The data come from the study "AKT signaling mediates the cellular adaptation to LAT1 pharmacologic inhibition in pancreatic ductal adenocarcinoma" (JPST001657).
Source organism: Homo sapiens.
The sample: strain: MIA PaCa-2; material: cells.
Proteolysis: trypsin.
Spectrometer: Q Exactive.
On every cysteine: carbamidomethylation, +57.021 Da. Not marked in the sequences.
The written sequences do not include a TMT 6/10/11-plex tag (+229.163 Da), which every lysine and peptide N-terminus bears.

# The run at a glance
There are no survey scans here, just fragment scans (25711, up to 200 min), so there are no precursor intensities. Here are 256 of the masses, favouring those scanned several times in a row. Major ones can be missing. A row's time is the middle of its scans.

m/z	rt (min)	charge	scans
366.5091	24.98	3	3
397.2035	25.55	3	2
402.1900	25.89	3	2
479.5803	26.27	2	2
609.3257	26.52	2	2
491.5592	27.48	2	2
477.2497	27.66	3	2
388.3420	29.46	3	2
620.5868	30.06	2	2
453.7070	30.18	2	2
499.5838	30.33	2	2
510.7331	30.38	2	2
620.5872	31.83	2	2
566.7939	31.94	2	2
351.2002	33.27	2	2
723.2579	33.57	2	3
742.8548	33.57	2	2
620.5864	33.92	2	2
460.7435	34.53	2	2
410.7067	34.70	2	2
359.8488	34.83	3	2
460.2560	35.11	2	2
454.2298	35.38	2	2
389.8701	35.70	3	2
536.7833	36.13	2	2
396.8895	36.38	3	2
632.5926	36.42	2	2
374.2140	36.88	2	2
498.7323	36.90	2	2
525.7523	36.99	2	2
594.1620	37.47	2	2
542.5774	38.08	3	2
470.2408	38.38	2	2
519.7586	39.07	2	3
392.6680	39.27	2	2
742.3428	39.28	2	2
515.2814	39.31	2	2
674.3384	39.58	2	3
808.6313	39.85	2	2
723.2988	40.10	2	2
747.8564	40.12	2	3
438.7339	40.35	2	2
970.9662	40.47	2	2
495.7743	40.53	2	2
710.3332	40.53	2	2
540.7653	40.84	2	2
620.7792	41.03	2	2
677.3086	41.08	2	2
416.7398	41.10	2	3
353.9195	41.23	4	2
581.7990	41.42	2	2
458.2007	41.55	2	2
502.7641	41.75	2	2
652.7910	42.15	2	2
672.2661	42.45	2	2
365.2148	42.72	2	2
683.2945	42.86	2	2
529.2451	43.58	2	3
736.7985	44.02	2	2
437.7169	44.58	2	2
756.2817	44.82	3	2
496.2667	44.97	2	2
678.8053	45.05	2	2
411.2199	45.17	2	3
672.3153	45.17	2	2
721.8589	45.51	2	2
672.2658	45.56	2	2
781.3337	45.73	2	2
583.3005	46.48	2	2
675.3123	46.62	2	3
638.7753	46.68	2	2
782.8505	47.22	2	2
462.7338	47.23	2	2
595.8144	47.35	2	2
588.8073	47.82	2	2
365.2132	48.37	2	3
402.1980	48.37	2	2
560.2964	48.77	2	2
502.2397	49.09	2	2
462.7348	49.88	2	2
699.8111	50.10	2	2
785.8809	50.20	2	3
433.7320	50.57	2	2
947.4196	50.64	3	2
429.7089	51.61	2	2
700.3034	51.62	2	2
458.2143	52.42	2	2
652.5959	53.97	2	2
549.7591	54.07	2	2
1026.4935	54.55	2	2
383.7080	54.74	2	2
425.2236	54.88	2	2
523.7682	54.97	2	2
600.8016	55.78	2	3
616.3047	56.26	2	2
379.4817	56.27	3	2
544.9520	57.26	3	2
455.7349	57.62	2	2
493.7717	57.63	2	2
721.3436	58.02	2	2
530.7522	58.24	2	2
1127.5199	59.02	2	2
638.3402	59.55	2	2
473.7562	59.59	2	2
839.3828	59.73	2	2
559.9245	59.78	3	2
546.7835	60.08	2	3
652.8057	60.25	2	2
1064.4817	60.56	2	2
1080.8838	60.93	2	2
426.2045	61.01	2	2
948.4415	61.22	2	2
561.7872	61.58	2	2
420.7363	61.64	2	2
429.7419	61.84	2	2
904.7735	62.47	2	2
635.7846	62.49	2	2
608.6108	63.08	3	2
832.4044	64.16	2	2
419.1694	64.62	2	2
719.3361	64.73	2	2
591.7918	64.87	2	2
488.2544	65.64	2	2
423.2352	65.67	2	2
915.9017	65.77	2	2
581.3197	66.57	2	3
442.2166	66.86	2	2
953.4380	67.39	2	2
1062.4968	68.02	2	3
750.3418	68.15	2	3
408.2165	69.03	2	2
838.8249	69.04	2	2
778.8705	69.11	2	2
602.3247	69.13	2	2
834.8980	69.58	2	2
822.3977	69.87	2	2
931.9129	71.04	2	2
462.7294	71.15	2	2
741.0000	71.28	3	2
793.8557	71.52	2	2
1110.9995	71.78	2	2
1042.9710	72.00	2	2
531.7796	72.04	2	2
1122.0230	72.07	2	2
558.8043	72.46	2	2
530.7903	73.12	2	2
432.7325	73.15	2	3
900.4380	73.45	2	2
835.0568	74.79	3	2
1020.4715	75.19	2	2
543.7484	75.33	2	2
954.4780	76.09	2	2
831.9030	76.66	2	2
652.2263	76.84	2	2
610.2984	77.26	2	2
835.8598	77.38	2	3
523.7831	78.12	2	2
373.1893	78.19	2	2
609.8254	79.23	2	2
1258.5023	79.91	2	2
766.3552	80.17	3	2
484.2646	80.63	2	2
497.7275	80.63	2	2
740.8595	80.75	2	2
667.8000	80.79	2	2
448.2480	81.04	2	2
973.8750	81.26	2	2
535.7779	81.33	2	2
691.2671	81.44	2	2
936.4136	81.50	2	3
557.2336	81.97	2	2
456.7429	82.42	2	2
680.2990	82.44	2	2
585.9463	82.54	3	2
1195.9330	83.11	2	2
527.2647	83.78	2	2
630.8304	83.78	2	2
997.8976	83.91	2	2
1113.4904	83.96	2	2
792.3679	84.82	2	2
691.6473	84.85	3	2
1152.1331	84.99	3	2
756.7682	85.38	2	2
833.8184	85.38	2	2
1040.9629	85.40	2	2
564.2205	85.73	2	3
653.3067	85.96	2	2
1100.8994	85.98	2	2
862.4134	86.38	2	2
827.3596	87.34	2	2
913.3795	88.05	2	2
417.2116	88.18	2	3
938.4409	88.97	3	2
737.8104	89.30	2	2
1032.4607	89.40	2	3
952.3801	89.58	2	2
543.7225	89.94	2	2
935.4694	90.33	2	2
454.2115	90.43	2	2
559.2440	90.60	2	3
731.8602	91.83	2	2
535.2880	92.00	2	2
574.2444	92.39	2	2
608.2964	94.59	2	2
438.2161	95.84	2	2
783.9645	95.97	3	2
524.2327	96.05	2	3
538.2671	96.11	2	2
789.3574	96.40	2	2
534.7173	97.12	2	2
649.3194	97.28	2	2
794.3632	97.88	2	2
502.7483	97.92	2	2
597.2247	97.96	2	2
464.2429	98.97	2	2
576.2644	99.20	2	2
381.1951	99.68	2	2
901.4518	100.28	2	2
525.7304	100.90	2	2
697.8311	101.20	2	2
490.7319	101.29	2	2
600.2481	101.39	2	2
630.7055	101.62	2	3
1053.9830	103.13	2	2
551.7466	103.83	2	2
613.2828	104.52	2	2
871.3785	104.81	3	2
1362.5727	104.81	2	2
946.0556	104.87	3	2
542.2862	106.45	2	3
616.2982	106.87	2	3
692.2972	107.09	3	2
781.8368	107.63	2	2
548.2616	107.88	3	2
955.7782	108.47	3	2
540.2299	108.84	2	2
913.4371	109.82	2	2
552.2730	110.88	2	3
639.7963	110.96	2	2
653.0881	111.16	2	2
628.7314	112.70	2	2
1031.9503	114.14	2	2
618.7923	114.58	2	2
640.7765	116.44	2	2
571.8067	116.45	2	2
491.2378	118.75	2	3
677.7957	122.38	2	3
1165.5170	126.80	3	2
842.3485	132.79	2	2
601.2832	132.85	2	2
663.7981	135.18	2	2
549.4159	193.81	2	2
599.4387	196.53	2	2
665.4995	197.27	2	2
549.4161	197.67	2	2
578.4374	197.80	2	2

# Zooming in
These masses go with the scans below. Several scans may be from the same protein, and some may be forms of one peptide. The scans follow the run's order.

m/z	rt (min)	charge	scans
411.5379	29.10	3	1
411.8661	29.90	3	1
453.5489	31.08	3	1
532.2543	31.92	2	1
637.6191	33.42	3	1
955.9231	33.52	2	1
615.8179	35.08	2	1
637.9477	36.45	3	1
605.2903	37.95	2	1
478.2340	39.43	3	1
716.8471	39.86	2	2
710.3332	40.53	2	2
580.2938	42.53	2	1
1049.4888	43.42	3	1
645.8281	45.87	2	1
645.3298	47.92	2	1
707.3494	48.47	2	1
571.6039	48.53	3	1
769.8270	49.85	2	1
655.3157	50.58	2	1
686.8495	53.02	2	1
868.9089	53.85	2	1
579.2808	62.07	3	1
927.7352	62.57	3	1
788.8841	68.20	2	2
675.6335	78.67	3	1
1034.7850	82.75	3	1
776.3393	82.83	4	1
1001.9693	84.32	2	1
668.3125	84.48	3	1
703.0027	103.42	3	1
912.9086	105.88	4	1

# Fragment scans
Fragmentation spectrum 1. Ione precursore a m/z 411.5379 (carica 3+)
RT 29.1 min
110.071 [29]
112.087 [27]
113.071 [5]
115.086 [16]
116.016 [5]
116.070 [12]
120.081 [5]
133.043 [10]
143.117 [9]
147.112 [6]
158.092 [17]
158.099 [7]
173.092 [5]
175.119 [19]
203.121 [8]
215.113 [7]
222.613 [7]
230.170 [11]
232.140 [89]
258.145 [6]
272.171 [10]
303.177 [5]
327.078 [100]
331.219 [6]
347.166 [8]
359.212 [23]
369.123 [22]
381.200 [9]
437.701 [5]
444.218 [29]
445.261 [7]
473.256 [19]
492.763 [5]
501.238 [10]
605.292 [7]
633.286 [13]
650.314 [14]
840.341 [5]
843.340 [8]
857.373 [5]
Ion assignments:
y(1)	175.12
y(2)	232.14
y(3)	347.17
y(4)	444.22
y(4)++	222.61
y(7)++	437.70
b(1)	359.21
b(2)	473.26
b(3)	633.29
b(6)++	501.24
y(1)-NH3	158.09
y(2)-NH3	215.11
y(7)-NH3	857.37
a(1)	331.22
a(2)	445.26
a(3)	605.29
Imm-R-NH3	112.09
Imm-C(cam)	133.04
whole tag	230.17
What it could be:
  ENCRPDGR, confident, 99%

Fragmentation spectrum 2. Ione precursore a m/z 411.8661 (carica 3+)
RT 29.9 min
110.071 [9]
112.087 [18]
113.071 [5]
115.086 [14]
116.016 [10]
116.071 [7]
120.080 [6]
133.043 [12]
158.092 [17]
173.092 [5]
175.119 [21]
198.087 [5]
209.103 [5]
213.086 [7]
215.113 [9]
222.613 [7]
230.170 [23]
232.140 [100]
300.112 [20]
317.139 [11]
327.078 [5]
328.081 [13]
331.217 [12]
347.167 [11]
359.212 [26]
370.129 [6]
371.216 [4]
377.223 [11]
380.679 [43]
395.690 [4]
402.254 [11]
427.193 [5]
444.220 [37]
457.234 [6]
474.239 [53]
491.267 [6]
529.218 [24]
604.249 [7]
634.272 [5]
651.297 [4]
Compared with scan 1, the neutral mass is about 0.98 Da heavier. Shared peaks include scan 1's b(1), y(1), y(2), y(3), y(4) and y(4)++. Shifted by that mass: that scan's b(2) to 474.24, b(3) to 634.27.
Ion assignments:
y(1)	175.12
y(2)	232.14
y(3)	347.17
y(4)	444.22
y(4)++	222.61
y(6)++	380.68
b(1)	359.21
b(2)	474.24
b(3)	634.27
b(4)++	395.69
y(1)-NH3	158.09
y(2)-NH3	215.11
y(4)-NH3	427.19
a(1)	331.22
int(PD)	213.09
int(CR)	317.14
int(N(deam)CRP)	529.22
Imm-R-NH3	112.09
Imm-C(cam)	133.04
whole tag	230.17
What it could be:
  EN(deam)CRPDGR, confident, 99%

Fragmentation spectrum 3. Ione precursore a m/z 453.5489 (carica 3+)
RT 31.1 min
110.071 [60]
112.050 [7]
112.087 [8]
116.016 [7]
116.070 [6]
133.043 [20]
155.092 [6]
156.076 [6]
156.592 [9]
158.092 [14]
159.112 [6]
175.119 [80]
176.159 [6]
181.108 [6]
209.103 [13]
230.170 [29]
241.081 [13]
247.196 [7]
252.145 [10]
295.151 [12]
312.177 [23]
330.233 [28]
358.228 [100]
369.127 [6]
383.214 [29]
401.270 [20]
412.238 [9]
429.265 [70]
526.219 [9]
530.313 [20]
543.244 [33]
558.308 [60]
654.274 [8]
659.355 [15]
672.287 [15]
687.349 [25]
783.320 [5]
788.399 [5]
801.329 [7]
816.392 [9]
Ion assignments:
y(1)	175.12
y(2)	312.18
y(2)++	156.59
y(3)	383.21
y(4)	543.24
y(5)	672.29
y(6)	801.33
b(1)	358.23
b(2)	429.27
b(3)	558.31
b(4)	687.35
b(5)	816.39
y(1)-NH3	158.09
y(2)-NH3	295.15
y(4)-NH3	526.22
y(5)-H2O	654.27
y(6)-H2O	783.32
b(2)-NH3	412.24
a(1)	330.23
a(2)	401.27
a(3)	530.31
a(4)	659.36
a(5)	788.40
int(AH-CO)	181.11
int(AH)	209.10
Imm-H	110.07
Imm-R-NH3	112.09
Imm-C(cam)	133.04
whole tag	230.17
What it could be:
  QAEEECAHR, confident, 99%

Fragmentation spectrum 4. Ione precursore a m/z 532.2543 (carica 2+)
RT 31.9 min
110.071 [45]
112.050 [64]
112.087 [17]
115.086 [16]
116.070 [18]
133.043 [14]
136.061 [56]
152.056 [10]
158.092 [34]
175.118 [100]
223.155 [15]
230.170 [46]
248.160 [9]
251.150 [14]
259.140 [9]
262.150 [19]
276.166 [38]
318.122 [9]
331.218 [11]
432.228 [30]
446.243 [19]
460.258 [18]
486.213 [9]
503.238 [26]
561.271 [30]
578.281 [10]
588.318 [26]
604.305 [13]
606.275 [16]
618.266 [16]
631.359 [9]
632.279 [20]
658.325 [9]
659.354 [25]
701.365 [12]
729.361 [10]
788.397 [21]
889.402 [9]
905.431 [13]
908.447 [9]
Ion assignments:
y(1)	175.12
y(4)	503.24
y(5)	632.28
b(2)	432.23
b(3)	561.27
b(4)	658.33
b(5)	729.36
y(1)-NH3	158.09
y(2)-NH3	318.12
y(4)-NH3	486.21
a(5)	701.37
Imm-R-NH3	112.09
Imm-C(cam)	133.04
whole tag	230.17
What it could be:
  SDEPACR, probable, 85%
Looks chimeric with: TEAGAETR/2 at m/z 532.28, with y(2) 276.17, b(2) 460.26, b(4) 588.32, y(6) 604.31, b(5) 659.35, b(6) 788.40

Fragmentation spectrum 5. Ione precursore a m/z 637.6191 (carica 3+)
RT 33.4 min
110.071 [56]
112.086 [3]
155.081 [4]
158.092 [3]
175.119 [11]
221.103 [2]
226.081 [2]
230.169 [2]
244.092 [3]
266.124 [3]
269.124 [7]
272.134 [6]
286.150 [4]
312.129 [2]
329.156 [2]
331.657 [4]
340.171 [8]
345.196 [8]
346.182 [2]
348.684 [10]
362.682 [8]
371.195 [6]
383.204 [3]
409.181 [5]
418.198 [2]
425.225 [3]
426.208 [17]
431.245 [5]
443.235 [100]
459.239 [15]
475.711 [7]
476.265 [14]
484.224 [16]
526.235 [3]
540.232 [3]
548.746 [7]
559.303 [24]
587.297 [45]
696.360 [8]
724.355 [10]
Ion assignments:
y(1)	175.12
y(3)	346.18
y(4)	443.24
b(1)	345.20
b(2)	459.24
b(3)	587.30
b(4)	724.36
b(4)++	362.68
b(6)++	484.22
b(7)++	548.75
y(1)-NH3	158.09
y(2)-NH3	272.13
y(3)-NH3	329.16
y(4)-H2O	425.23
y(4)-NH3	426.21
b(5)-NH3++	418.20
b(6)-NH3++	475.71
b(7)-NH3++	540.23
a(2)	431.25
a(3)	559.30
a(4)	696.36
int(PG)	155.08
int(QD)	244.09
int(QH)	266.12
int(PGN)	269.12
Imm-H	110.07
Imm-R-NH3	112.09
whole tag	230.17
What it could be:
  DNQHQDEAEGDPGNR, confident, 99%

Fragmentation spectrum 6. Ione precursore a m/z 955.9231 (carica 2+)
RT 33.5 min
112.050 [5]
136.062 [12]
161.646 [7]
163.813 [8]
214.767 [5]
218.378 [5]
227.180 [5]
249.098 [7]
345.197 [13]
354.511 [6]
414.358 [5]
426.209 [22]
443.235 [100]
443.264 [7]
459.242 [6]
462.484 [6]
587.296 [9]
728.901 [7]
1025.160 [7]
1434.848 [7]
Same neutral mass as scan 5, in a different charge state and at about the same time. Shared peaks include that scan's b(1), b(2), b(3) and y(4).
Ion assignments:
y(4)	443.24
b(1)	345.20
b(2)	459.24
b(3)	587.30
y(4)-NH3	426.21
What it could be:
  DNQHQDEAEGDPGNR, probable, 90%

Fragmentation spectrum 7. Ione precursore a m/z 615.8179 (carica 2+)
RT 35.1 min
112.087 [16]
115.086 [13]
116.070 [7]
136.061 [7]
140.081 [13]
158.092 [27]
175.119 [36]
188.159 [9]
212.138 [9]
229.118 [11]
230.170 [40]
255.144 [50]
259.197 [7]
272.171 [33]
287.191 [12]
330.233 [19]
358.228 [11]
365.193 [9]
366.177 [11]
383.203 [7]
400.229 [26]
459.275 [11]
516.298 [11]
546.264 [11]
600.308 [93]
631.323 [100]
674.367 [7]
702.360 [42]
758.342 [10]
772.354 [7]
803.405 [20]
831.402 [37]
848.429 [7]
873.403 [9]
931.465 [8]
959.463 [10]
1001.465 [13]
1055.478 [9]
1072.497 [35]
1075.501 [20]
Ion assignments:
y(1)	175.12
y(2)	272.17
y(3)	400.23
y(5)	600.31
y(7)	772.35
y(8)	873.40
b(1)	287.19
b(2)	358.23
b(3)	459.28
b(4)	516.30
b(5)	631.32
b(6)	702.36
b(7)	831.40
b(8)	959.46
y(1)-NH3	158.09
y(2)-NH3	255.14
y(3)-NH3	383.20
a(1)	259.20
a(2)	330.23
a(6)	674.37
a(7)	803.41
a(8)	931.47
Imm-R-NH3	112.09
whole tag	230.17
What it could be:
  GATGDAEQPR, confident, 99%

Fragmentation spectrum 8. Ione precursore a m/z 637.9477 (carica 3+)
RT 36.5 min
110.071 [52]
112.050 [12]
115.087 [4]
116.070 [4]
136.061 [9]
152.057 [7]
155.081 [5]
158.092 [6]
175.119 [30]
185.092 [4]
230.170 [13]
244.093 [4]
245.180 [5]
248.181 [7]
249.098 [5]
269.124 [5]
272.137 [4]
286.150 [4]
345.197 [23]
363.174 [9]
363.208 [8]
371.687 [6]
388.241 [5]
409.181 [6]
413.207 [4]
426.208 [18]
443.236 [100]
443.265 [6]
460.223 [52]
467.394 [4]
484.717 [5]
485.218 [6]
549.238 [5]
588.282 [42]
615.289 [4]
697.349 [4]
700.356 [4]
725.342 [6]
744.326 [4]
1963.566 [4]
Compared with scan 5, this peptide measures about 0.99 Da heavier. The peaks in common include that scan's b(1), y(1) and y(4). Moved by the same mass, divided by the ion's charge: that scan's b(2) to 460.22, b(3) to 588.28, b(4) to 725.34, b(4)++ to 363.17, b(6)++ to 484.72.
Ion assignments:
y(1)	175.12
y(4)	443.24
y(6)	615.29
y(7)	744.33
b(1)	345.20
b(2)	460.22
b(3)	588.28
b(4)	725.34
b(4)++	363.17
b(6)++	484.72
b(7)++	549.24
y(1)-NH3	158.09
y(2)-NH3	272.14
y(4)-NH3	426.21
a(4)	697.35
int(PG)	155.08
int(N(deam)Q)	244.09
int(PGN)	269.12
Imm-H	110.07
whole tag	230.17
b(6)++ iso1	485.22
What it could be:
  DN(deam)QHQDEAEGDPGNR, confident, 99%

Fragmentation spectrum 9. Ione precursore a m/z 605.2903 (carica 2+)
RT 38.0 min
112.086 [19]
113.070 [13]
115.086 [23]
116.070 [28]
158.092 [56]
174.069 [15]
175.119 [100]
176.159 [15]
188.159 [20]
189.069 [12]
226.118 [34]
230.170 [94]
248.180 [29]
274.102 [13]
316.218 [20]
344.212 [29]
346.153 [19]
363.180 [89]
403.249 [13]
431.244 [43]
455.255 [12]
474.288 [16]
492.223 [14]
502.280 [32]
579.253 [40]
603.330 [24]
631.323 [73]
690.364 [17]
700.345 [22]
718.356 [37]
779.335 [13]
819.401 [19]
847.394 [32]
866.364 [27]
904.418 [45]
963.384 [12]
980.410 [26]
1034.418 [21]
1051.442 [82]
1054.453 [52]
Ion assignments:
y(1)	175.12
y(3)	363.18
y(4)	492.22
y(5)	579.25
y(7)	779.34
y(8)	866.36
b(1)	344.21
b(2)	431.24
b(3)	502.28
b(4)	631.32
b(5)	718.36
b(6)	847.39
b(7)	904.42
y(1)-NH3	158.09
y(3)-NH3	346.15
b(5)-H2O	700.35
a(1)	316.22
a(2)	403.25
a(3)	474.29
a(4)	603.33
a(5)	690.36
a(6)	819.40
int(GM)	189.07
int(SEG)	274.10
Imm-R-NH3	112.09
whole tag	230.17
What it could be:
  NSAESEGMR, confident, 99%

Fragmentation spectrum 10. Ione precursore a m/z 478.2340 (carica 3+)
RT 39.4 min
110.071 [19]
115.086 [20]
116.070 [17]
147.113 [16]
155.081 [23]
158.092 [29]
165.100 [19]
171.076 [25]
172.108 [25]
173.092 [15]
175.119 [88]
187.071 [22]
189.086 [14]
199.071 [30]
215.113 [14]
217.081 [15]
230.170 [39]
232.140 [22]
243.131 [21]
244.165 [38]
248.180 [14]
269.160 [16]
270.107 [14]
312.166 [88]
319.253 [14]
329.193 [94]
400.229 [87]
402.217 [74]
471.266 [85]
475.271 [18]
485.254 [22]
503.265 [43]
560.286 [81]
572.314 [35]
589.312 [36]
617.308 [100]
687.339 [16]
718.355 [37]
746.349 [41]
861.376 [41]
Ion assignments:
y(1)	175.12
y(2)	232.14
y(3)	329.19
y(3)++	165.10
y(4)	400.23
y(5)	471.27
y(6)	572.31
y(7)	687.34
b(2)	402.22
b(3)	503.27
b(4)	560.29
b(5)	617.31
b(6)	746.35
b(7)	861.38
y(1)-NH3	158.09
y(2)-NH3	215.11
y(3)-NH3	312.17
b(3)-H2O	485.25
a(3)	475.27
a(5)	589.31
a(6)	718.36
int(PG)	155.08
int(TA)	173.09
int(GE)	187.07
int(DT-CO)	189.09
int(DT-H2O)	199.07
int(DT)	217.08
whole tag	230.17
What it could be:
  GDTGGEDTAAPGR, confident, 99%

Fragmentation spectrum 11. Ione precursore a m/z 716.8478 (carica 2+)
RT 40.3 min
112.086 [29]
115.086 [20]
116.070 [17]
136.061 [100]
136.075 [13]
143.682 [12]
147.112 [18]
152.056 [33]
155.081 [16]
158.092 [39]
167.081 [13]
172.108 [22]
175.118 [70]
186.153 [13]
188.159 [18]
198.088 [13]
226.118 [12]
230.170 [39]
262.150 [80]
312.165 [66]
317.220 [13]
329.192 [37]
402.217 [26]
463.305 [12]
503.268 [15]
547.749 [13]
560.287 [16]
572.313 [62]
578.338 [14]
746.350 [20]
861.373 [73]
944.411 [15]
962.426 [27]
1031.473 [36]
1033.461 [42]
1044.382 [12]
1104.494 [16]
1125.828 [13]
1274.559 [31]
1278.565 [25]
Same neutral mass as scan 10, at another charge. Shared peaks include that scan's b(2), b(3), b(4), b(6), b(7), y(1), y(3) and y(6).
Ion assignments:
y(1)	175.12
y(3)	329.19
y(6)	572.31
y(11)	1031.47
b(2)	402.22
b(3)	503.27
b(4)	560.29
b(6)	746.35
b(7)	861.37
b(8)	962.43
b(9)	1033.46
b(10)	1104.49
y(1)-NH3	158.09
y(3)-NH3	312.17
b(8)-H2O	944.41
int(PG)	155.08
int(APG)	226.12
Imm-R-NH3	112.09
whole tag	230.17
What it could be:
  GDTGGEDTAAPGR, confident, 99%

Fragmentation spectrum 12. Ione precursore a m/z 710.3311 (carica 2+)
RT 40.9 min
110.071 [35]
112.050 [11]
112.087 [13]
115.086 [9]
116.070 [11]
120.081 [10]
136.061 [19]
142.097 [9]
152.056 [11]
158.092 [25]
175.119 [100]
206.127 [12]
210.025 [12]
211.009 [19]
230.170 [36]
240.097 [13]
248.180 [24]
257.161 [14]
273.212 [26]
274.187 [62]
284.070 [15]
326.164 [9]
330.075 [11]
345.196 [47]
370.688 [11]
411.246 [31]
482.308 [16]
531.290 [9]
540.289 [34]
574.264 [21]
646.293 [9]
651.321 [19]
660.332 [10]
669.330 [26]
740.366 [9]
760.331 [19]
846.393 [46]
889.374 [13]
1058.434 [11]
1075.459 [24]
Ion assignments:
y(1)	175.12
y(2)	274.19
y(4)	531.29
y(5)	660.33
y(7)	846.39
y(9)	1075.46
b(1)	345.20
b(3)	574.26
b(5)	760.33
b(6)	889.37
y(1)-NH3	158.09
y(2)-NH3	257.16
y(9)-NH3	1058.43
Imm-R-NH3	112.09
whole tag	230.17
What it could be:
  N(deam)NDGEEQEVR, confident, 99%

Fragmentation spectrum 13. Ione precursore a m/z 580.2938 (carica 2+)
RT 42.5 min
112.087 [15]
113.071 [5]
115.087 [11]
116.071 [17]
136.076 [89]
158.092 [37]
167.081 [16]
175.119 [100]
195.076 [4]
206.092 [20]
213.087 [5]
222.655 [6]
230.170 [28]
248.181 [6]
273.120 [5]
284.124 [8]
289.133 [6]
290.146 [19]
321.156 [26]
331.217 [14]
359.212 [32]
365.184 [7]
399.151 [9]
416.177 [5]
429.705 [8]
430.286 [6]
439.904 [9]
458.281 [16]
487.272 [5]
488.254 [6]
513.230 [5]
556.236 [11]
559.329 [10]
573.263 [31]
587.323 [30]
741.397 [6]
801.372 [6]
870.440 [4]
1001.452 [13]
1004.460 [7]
Ion assignments:
y(1)	175.12
y(2)	290.15
y(5)	573.26
y(7)	801.37
b(1)	359.21
b(2)	458.28
b(3)	587.32
b(5)	741.40
b(6)	870.44
y(1)-NH3	158.09
y(2)-NH3	273.12
y(5)-NH3	556.24
a(1)	331.22
a(2)	430.29
a(3)	559.33
int(EPG)	284.12
int(PGED)	399.15
Imm-R-NH3	112.09
whole tag	230.17
What it could be:
  EVEPGEDR, confident, 99%

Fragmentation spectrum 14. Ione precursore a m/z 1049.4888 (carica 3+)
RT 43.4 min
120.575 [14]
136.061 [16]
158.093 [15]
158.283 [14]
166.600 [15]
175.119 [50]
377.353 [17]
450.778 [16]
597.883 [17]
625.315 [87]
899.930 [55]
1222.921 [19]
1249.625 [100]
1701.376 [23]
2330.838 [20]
Ion assignments: none made
What it could be: no peptide assigned

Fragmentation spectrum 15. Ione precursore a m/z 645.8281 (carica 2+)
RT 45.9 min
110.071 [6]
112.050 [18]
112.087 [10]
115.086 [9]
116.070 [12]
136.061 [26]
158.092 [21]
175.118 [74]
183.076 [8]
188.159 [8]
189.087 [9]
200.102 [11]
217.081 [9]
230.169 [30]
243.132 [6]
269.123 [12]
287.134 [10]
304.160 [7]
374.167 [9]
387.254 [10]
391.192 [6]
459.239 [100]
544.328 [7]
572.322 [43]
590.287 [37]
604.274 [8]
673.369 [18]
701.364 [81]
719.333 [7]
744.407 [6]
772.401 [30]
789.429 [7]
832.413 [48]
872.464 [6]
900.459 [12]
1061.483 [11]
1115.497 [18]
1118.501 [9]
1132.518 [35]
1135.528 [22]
Ion assignments:
y(1)	175.12
y(2)	304.16
y(3)	391.19
y(5)	590.29
y(6)	719.33
y(7)	832.41
b(3)	459.24
b(4)	572.32
b(5)	701.36
b(6)	772.40
b(7)	900.46
y(1)-NH3	158.09
y(2)-NH3	287.13
y(3)-NH3	374.17
a(4)	544.33
a(5)	673.37
a(6)	744.41
a(7)	872.46
int(SE-CO)	189.09
int(AQ)	200.10
int(SE)	217.08
int(IE)	243.13
Imm-R-NH3	112.09
whole tag	230.17
What it could be:
  GGDIEAQSER, confident, 99%

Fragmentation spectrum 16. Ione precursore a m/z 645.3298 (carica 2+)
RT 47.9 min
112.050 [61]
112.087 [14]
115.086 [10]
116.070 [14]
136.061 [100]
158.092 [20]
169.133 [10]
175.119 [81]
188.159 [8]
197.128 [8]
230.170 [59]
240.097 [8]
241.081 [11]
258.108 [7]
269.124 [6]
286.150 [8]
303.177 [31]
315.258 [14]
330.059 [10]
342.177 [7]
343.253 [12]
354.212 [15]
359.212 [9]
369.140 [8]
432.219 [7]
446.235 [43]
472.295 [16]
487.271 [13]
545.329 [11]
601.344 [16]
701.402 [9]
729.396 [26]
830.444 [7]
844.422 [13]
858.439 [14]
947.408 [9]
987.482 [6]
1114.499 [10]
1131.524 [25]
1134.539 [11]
Ion assignments:
y(1)	175.12
y(2)	303.18
y(3)	432.22
y(7)	947.41
b(1)	343.25
b(2)	472.30
b(3)	601.34
b(4)	729.40
b(5)	858.44
b(6)	987.48
y(1)-NH3	158.09
y(2)-NH3	286.15
a(1)	315.26
a(4)	701.40
a(5)	830.44
Imm-R-NH3	112.09
whole tag	230.17
What it could be:
  IEEQEEQR, confident, 99%

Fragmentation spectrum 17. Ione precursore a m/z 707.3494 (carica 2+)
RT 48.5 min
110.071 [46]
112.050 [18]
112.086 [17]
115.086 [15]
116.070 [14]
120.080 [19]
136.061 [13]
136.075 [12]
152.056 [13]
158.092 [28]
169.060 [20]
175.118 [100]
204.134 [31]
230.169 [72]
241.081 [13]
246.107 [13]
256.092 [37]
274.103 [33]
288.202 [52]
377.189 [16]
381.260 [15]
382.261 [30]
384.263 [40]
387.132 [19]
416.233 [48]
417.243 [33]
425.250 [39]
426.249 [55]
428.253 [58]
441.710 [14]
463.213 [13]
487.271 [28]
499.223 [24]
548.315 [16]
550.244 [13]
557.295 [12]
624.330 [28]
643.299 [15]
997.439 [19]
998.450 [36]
Ion assignments:
y(1)	175.12
y(2)	288.20
y(3)	417.24
y(8)	998.45
b(2)	416.23
b(3)	487.27
b(4)	624.33
b(5)++	377.19
b(6)++	441.71
b(7)	997.44
b(7)++	499.22
y(1)-NH3	158.09
y(5)-H2O	643.30
Imm-H	110.07
Imm-R-NH3	112.09
whole tag	230.17
What it could be:
  ADAHEEDELR, probable, 90%

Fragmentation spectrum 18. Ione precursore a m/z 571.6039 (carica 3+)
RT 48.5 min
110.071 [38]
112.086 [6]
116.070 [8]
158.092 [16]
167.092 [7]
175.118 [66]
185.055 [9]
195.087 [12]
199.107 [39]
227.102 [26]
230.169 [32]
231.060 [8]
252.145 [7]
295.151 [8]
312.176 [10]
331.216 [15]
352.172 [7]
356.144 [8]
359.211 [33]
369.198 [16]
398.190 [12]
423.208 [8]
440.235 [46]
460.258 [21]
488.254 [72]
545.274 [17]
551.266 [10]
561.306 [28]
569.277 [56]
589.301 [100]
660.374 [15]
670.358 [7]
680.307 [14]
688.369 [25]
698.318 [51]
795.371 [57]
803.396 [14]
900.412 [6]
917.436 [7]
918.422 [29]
Ion assignments:
y(1)	175.12
y(2)	312.18
y(3)	369.20
y(4)	440.24
y(5)	569.28
y(6)	698.32
y(7)	795.37
y(7)++	398.19
b(1)	359.21
b(2)	488.25
b(3)	589.30
b(4)	688.37
b(5)	803.40
b(6)	918.42
y(1)-NH3	158.09
y(2)-NH3	295.15
y(3)-NH3	352.17
y(4)-NH3	423.21
y(5)-H2O	551.27
y(6)-H2O	680.31
b(4)-H2O	670.36
b(6)-H2O	900.41
a(1)	331.22
a(2)	460.26
a(3)	561.31
a(4)	660.37
int(GH-CO)	167.09
int(GH)	195.09
int(PE-CO)	199.11
int(PE)	227.10
int(N(deam)D)	231.06
int(PEE)	356.14
Imm-H	110.07
Imm-R-NH3	112.09
whole tag	230.17
What it could be:
  EETVN(deam)DPEEAGHR, confident, 98%

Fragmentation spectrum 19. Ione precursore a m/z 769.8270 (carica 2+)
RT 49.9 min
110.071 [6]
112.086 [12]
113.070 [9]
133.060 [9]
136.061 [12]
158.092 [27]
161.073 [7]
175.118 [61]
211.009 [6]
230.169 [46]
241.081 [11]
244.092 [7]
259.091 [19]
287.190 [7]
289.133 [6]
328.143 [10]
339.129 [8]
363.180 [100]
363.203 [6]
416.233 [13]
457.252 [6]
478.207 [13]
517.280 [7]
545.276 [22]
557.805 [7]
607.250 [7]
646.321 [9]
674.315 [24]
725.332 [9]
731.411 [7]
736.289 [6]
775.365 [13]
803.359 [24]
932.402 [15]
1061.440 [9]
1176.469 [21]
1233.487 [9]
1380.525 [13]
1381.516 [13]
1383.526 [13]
Ion assignments:
y(1)	175.12
y(3)	363.18
y(4)	478.21
y(5)	607.25
y(6)	736.29
b(1)	287.19
b(2)	416.23
b(3)	545.28
b(4)	674.32
b(5)	803.36
b(6)	932.40
b(7)	1061.44
b(8)	1176.47
b(9)	1233.49
y(1)-NH3	158.09
y(2)-NH3	289.13
a(3)	517.28
a(4)	646.32
a(5)	775.37
int(EE-H2O)	241.08
int(EE)	259.09
Imm-R-NH3	112.09
whole tag	230.17
What it could be:
  GEEEEEEDGMR, confident, 99%

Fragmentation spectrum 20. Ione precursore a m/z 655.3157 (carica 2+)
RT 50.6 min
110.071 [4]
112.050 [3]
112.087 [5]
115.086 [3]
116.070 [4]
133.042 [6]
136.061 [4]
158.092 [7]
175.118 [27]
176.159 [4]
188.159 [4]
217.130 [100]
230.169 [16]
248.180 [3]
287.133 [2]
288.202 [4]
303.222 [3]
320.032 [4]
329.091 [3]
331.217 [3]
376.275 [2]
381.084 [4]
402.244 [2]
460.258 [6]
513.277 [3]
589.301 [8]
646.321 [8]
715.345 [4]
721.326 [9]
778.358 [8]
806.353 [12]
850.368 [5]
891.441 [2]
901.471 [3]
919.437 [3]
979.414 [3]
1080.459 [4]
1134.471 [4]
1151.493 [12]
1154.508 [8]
Ion assignments:
y(1)	175.12
y(6)	721.33
y(7)	850.37
y(8)	979.41
b(1)	331.22
b(2)	460.26
b(3)	589.30
b(4)	646.32
b(5)	806.35
b(6)	919.44
y(1)-NH3	158.09
y(2)-NH3	287.13
a(1)	303.22
a(5)	778.36
a(6)	891.44
Imm-R-NH3	112.09
Imm-C(cam)	133.04
whole tag	230.17
What it could be:
  TEEGCLSER, confident, 99%

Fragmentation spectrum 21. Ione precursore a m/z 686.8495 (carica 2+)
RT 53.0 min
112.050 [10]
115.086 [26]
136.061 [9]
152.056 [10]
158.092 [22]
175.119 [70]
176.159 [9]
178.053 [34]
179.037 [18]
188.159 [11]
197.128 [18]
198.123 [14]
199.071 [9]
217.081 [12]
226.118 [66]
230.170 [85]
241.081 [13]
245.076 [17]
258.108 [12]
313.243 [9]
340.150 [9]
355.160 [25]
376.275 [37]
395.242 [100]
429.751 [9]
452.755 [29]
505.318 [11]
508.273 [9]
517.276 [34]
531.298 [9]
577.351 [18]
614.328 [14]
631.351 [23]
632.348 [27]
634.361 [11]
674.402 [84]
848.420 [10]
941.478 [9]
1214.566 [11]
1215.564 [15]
Ion assignments: none made
What it could be: none found

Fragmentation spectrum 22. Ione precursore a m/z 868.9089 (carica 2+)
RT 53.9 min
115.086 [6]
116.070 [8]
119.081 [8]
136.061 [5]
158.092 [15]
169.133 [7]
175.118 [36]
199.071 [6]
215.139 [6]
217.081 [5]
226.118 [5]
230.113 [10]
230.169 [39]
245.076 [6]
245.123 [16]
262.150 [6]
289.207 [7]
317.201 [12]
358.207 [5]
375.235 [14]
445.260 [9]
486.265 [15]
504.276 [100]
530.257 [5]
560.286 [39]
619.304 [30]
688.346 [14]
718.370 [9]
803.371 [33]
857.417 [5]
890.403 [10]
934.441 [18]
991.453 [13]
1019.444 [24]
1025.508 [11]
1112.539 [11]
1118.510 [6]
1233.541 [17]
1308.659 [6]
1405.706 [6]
Ion assignments:
y(1)	175.12
y(2)	262.15
y(3)	375.24
y(4)	504.28
y(5)	619.30
y(6)	718.37
y(8)	934.44
b(1)	317.20
b(2)	445.26
b(3)	560.29
b(4)	688.35
b(5)	803.37
b(6)	890.40
b(7)	1019.44
b(8)	1118.51
b(9)	1233.54
y(1)-NH3	158.09
y(2)-NH3	245.12
y(3)-NH3	358.21
y(4)-H2O	486.27
a(1)	289.21
a(7)	991.45
int(SE-H2O)	199.07
int(SE)	217.08
int(N(deam)E)	245.08
whole tag	230.17
What it could be:
  SQDQDSEVN(deam)ELSR, confident, 99%

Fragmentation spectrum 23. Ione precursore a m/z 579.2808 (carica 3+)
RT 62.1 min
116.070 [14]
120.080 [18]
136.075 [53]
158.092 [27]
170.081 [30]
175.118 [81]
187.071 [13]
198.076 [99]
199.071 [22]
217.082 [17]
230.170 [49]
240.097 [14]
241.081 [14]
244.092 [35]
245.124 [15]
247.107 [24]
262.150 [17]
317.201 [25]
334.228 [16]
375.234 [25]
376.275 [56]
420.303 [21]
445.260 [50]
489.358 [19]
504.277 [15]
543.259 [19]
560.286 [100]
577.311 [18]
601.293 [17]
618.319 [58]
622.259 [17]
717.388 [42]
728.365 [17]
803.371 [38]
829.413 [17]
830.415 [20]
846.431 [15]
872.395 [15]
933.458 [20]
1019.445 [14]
Compared with scan 22, the neutral mass is about 0.98 Da lighter. The peaks in common include that scan's b(2), b(3), b(5), b(7), y(1), y(2), y(3) and y(4). Shifted by that mass: that scan's y(5) to 618.32, y(6) to 717.39, y(8) to 933.46.
Ion assignments:
y(1)	175.12
y(2)	262.15
y(3)	375.23
y(4)	504.28
y(5)	618.32
y(6)	717.39
y(7)	846.43
y(8)	933.46
b(1)	317.20
b(2)	445.26
b(3)	560.29
b(5)	803.37
b(7)	1019.45
y(1)-NH3	158.09
y(2)-NH3	245.12
y(5)-NH3	601.29
b(3)-NH3	543.26
b(6)-H2O	872.40
int(SE-H2O)	199.07
int(SE)	217.08
int(QD)	244.09
whole tag	230.17
What it could be:
  SQDQDSEVNELSR, confident, 99%

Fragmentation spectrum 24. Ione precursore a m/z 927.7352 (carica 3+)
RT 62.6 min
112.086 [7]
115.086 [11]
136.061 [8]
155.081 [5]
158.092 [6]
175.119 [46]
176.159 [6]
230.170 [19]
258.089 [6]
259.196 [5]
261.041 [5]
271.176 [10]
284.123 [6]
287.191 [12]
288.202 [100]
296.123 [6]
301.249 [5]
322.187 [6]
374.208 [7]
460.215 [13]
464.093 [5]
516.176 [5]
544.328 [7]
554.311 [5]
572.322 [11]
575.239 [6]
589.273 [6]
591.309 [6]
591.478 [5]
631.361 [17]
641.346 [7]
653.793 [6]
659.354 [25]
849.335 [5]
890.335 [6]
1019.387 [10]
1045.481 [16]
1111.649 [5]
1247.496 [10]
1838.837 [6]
Ion assignments:
y(1)	175.12
y(2)	288.20
y(5)	591.31
y(6)++	374.21
y(10)++	589.27
y(11)++	653.79
b(1)	287.19
b(4)	572.32
b(5)	659.35
b(8)	1045.48
b(21)++	1247.50
y(1)-NH3	158.09
y(2)-NH3	271.18
b(4)-H2O	554.31
b(5)-H2O	641.35
a(1)	259.20
a(4)	544.33
a(5)	631.36
int(PC)	258.09
int(DRTS)	460.22
int(PCEE)	516.18
Imm-R-NH3	112.09
whole tag	230.17
What it could be:
  GPTSSPCEEEGDEGEEDRTSDLR, probable, 90%

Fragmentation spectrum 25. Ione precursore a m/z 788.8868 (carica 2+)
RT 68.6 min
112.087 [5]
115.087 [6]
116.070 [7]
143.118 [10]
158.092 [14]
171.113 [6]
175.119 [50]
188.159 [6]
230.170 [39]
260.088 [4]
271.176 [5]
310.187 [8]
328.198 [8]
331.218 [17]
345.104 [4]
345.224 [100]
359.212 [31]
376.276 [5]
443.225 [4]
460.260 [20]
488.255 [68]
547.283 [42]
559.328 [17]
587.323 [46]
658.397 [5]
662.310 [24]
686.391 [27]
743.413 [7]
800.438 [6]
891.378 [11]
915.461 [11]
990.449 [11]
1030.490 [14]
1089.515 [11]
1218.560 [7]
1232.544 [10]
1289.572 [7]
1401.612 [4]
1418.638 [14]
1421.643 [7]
Ion assignments:
y(1)	175.12
y(3)	345.22
y(5)	547.28
y(6)	662.31
y(9)	891.38
y(10)	990.45
y(11)	1089.52
y(12)	1218.56
b(1)	359.21
b(2)	488.26
b(3)	587.32
b(4)	686.39
b(5)	743.41
b(6)	800.44
b(7)	915.46
b(8)	1030.49
b(10)	1232.54
b(11)	1289.57
y(1)-NH3	158.09
y(2)-NH3	271.18
y(3)-NH3	328.20
y(4)-NH3	443.23
a(1)	331.22
a(3)	559.33
a(4)	658.40
int(GL-CO)	143.12
int(GL)	171.11
int(SDG)	260.09
int(GGDD)	345.10
Imm-R-NH3	112.09
whole tag	230.17
What it could be:
  EEVVGGDDSDGLR, confident, 99%

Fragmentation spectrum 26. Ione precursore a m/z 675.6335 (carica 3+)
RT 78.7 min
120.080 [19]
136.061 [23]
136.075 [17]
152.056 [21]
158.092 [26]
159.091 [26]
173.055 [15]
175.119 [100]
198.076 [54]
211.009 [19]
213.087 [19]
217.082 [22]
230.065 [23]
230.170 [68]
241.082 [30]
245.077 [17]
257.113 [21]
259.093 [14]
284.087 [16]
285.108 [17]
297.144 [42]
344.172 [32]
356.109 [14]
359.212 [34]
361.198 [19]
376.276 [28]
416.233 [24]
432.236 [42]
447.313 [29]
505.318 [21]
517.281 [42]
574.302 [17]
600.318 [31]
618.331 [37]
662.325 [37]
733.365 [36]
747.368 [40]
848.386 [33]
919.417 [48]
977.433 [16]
Ion assignments:
y(1)	175.12
y(2)	361.20
y(3)	432.24
y(5)	662.33
y(6)	733.37
y(7)	848.39
y(8)	977.43
b(1)	359.21
b(2)	416.23
b(3)	517.28
b(4)	618.33
b(5)	747.37
b(7)	919.42
y(1)-NH3	158.09
y(2)-NH3	344.17
b(4)-H2O	600.32
int(GD)	173.06
int(DE-CO)	217.08
int(EE-H2O)	241.08
int(DE)	245.08
int(EE)	259.09
Imm-W	159.09
whole tag	230.17
What it could be:
  EGTTEGDEEDATEAWR, confident, 99%

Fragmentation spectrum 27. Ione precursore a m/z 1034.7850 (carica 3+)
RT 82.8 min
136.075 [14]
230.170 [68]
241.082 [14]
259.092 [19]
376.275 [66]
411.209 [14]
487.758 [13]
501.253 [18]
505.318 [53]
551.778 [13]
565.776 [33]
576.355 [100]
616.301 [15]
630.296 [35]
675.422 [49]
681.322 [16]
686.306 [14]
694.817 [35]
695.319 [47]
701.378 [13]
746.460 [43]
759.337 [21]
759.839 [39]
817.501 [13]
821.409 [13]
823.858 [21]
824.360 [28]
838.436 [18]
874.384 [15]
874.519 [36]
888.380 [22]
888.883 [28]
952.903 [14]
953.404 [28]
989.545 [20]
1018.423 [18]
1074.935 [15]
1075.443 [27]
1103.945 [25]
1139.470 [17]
Ion assignments:
y(1)	376.28
y(2)	505.32
y(3)	576.36
y(4)	675.42
y(5)	746.46
y(6)	817.50
y(7)	874.52
y(8)	989.55
b(4)	701.38
b(5)	838.44
b(5)-NH3	821.41
b(5)-NH3++	411.21
int(EE-H2O)	241.08
int(EE)	259.09
Imm-Y	136.08
whole tag	230.17
What it could be:
  GREEHY(ph)EEEEEEEEDGAAVAEK, probable, 90%

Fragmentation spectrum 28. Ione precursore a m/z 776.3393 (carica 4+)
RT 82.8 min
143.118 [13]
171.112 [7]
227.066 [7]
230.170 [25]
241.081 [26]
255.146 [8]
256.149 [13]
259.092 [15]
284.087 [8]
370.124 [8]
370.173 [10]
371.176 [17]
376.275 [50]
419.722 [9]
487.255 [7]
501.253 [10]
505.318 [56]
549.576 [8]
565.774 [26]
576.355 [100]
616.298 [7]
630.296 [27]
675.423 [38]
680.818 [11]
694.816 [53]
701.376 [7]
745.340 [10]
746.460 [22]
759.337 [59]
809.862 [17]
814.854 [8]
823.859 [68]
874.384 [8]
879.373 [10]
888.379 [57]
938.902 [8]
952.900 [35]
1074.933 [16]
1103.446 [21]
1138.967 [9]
Same neutral mass as scan 27, in a different charge state and at about the same time. The peaks in common include that scan's b(4), y(1), y(2), y(3), y(4) and y(5).
Ion assignments:
y(1)	376.28
y(2)	505.32
y(3)	576.36
y(4)	675.42
y(5)	746.46
b(4)	701.38
b(5)++	419.72
whole tag	230.17
What it could be:
  GREEHY(ph)EEEEEEEEDGAAVAEK, probable, 90%

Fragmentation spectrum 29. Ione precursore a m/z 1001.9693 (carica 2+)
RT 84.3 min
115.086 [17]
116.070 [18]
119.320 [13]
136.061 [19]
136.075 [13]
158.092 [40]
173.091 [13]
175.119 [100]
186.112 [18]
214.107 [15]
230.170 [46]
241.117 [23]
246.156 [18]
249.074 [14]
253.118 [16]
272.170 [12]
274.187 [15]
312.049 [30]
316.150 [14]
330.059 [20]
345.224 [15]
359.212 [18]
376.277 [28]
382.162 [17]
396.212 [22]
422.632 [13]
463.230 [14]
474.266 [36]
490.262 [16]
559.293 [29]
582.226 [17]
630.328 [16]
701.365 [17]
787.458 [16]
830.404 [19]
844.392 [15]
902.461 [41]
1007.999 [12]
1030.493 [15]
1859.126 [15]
Ion assignments:
y(1)	175.12
y(2)	246.16
y(7)	844.39
b(1)	359.21
b(3)	559.29
b(4)	630.33
b(5)	701.37
b(6)	830.40
b(8)	1030.49
y(1)-NH3	158.09
whole tag	230.17
What it could be:
  EAEAAEAEEPWGEEAR, probable, 90%

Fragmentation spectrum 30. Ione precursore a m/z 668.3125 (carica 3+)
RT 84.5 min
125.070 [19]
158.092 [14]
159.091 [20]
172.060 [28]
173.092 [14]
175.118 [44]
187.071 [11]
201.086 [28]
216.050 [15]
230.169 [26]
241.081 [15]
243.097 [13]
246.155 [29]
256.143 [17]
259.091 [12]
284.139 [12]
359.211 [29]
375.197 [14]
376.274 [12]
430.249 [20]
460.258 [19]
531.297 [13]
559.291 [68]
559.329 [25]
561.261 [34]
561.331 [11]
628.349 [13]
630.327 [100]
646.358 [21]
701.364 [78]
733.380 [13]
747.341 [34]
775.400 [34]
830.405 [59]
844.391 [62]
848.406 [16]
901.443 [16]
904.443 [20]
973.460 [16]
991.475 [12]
Same neutral mass as scan 29, at another charge and at about the same time. The peaks in common include that scan's b(1), b(3), b(4), b(5), b(6), y(1), y(2) and y(7).
Ion assignments:
y(1)	175.12
y(2)	246.16
y(3)	375.20
y(5)	561.26
y(6)	747.34
y(7)	844.39
b(1)	359.21
b(2)	430.25
b(3)	559.29
b(4)	630.33
b(5)	701.36
b(6)	830.41
b(7)	901.44
y(1)-NH3	158.09
a(3)	531.30
int(AE-CO)	173.09
int(GE)	187.07
int(AE)	201.09
int(EE-H2O)	241.08
int(PW-CO)	256.14
int(EE)	259.09
int(PW)	284.14
Imm-W	159.09
whole tag	230.17
What it could be:
  EAEAAEAEEPWGEEAR, confident, 99%

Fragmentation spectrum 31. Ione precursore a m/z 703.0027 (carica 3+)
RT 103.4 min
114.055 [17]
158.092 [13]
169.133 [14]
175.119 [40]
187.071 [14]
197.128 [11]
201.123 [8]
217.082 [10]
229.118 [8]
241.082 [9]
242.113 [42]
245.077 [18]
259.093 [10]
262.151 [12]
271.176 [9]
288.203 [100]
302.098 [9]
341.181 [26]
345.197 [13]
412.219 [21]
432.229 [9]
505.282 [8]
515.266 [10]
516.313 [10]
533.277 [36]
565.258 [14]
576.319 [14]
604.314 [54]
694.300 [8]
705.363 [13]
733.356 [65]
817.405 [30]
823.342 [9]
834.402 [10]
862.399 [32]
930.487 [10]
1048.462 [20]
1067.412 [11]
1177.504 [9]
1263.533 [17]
Ion assignments:
y(1)	175.12
y(2)	288.20
y(4)	516.31
y(7)	817.41
y(8)	930.49
b(1)	345.20
b(2)	432.23
b(3)	533.28
b(4)	604.31
b(5)	733.36
b(6)	862.40
b(8)	1048.46
b(9)	1177.50
y(1)-NH3	158.09
y(2)-NH3	271.18
b(3)-H2O	515.27
a(3)	505.28
a(4)	576.32
a(5)	705.36
a(6)	834.40
int(AD)	187.07
int(LD-CO)	201.12
int(DE-CO)	217.08
int(LD)	229.12
int(EE-H2O)	241.08
int(DE)	245.08
int(EE)	259.09
int(DGE)	302.10
What it could be:
  DSTAEEADELDGEIDLR, confident, 99%

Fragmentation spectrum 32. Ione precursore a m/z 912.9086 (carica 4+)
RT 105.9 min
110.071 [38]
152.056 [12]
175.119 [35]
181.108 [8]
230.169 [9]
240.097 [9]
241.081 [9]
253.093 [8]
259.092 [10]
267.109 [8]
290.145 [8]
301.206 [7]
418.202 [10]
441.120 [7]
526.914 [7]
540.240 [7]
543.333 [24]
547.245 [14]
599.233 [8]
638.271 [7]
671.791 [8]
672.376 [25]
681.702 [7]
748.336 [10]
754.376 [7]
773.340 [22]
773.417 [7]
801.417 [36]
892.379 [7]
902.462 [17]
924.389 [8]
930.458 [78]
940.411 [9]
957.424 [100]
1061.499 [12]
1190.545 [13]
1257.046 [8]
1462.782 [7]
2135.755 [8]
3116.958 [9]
Ion assignments:
y(1)	175.12
y(2)	290.15
y(3)	418.20
y(4)	547.25
y(6)	773.34
y(8)	957.42
b(1)	301.21
b(3)	543.33
b(4)	672.38
b(5)	801.42
b(6)	930.46
b(7)	1061.50
b(8)	1190.55
a(5)	773.42
a(6)	902.46
int(EE-H2O)	241.08
int(HD)	253.09
int(EE)	259.09
int(EH)	267.11
int(PEEQD)	599.23
Imm-H	110.07
whole tag	230.17
What it could be:
  ALEEEEMEQVGQAEHLEEEHDPSPEEQDR, probable, 90%

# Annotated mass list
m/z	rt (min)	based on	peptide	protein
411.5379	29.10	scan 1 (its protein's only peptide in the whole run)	ENCRPDGR	EXOSC8 (rests on one peptide)
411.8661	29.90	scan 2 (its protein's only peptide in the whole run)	EN(deam)CRPDGR	EXOSC8 (rests on one peptide)
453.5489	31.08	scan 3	QAEEECAHR	DNTTIP1
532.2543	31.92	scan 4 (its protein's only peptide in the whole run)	SDEPACR	ZDHHC18 (rests on one peptide)
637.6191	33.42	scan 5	DNQHQDEAEGDPGNR	GOLIM4
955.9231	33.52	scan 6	DNQHQDEAEGDPGNR	GOLIM4
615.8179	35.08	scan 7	GATGDAEQPR	DNTTIP1
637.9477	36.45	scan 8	DN(deam)QHQDEAEGDPGNR	GOLIM4
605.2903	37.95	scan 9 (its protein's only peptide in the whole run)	NSAESEGMR	XPNPEP1 (or a close relative) (rests on one peptide)
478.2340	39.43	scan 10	GDTGGEDTAAPGR	DCTPP1
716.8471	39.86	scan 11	GDTGGEDTAAPGR	DCTPP1
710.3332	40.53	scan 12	N(deam)NDGEEQEVR	GOLIM4
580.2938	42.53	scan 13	EVEPGEDR	NAA30
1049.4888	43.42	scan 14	unknown	-
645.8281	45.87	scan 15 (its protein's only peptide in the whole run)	GGDIEAQSER	ANKHD1 (rests on one peptide)
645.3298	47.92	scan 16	IEEQEEQR	EIF4G3
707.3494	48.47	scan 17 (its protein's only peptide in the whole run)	ADAHEEDELR	CCDC93 (rests on one peptide)
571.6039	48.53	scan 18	EETVN(deam)DPEEAGHR	NOP56
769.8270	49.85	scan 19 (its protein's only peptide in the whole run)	GEEEEEEDGMR	RIN3 (rests on one peptide)
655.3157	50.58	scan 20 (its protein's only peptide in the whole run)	TEEGCLSER	FASN (rests on one peptide)
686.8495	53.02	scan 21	unknown	-
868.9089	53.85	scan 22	SQDQDSEVN(deam)ELSR	ZC3H18
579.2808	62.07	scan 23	SQDQDSEVNELSR	ZC3H18
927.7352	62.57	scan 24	GPTSSPCEEEGDEGEEDRTSDLR	ZC3H18
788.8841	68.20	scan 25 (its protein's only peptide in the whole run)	EEVVGGDDSDGLR	YY1 (rests on one peptide)
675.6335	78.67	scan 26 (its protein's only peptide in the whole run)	EGTTEGDEEDATEAWR	MON1A (rests on one peptide)
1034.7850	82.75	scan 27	GREEHY(ph)EEEEEEEEDGAAVAEK	GOLIM4
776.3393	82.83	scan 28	GREEHY(ph)EEEEEEEEDGAAVAEK	GOLIM4
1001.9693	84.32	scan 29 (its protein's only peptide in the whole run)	EAEAAEAEEPWGEEAR	MEN1 (rests on one peptide)
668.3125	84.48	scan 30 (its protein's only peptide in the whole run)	EAEAAEAEEPWGEEAR	MEN1 (rests on one peptide)
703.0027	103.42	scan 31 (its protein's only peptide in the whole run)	DSTAEEADELDGEIDLR	TRIOBP (rests on one peptide)
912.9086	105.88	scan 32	ALEEEEMEQVGQAEHLEEEHDPSPEEQDR	GOLIM4

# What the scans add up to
- Scans 3 and 7: 2 peptides of Deoxynucleotidyltransferase terminal-interacting protein 1 (DNTTIP1, Q9H147). These scans cover residues 2-11 and 151-159 of its 329 residues.
- Scans 5, 6, 8, 12, 27, 28 and 32: 4 peptides of Golgi integral membrane protein 4 (GOLIM4, O00461). These scans cover residues 342-370, 509-523, 652-661 and 668-689 of its 696 residues.
- Scans 22, 23 and 24: 2 peptides of Zinc finger CCCH domain-containing protein 18 (ZC3H18, Q86VM9). These scans cover residues 78-113 of its 953 residues.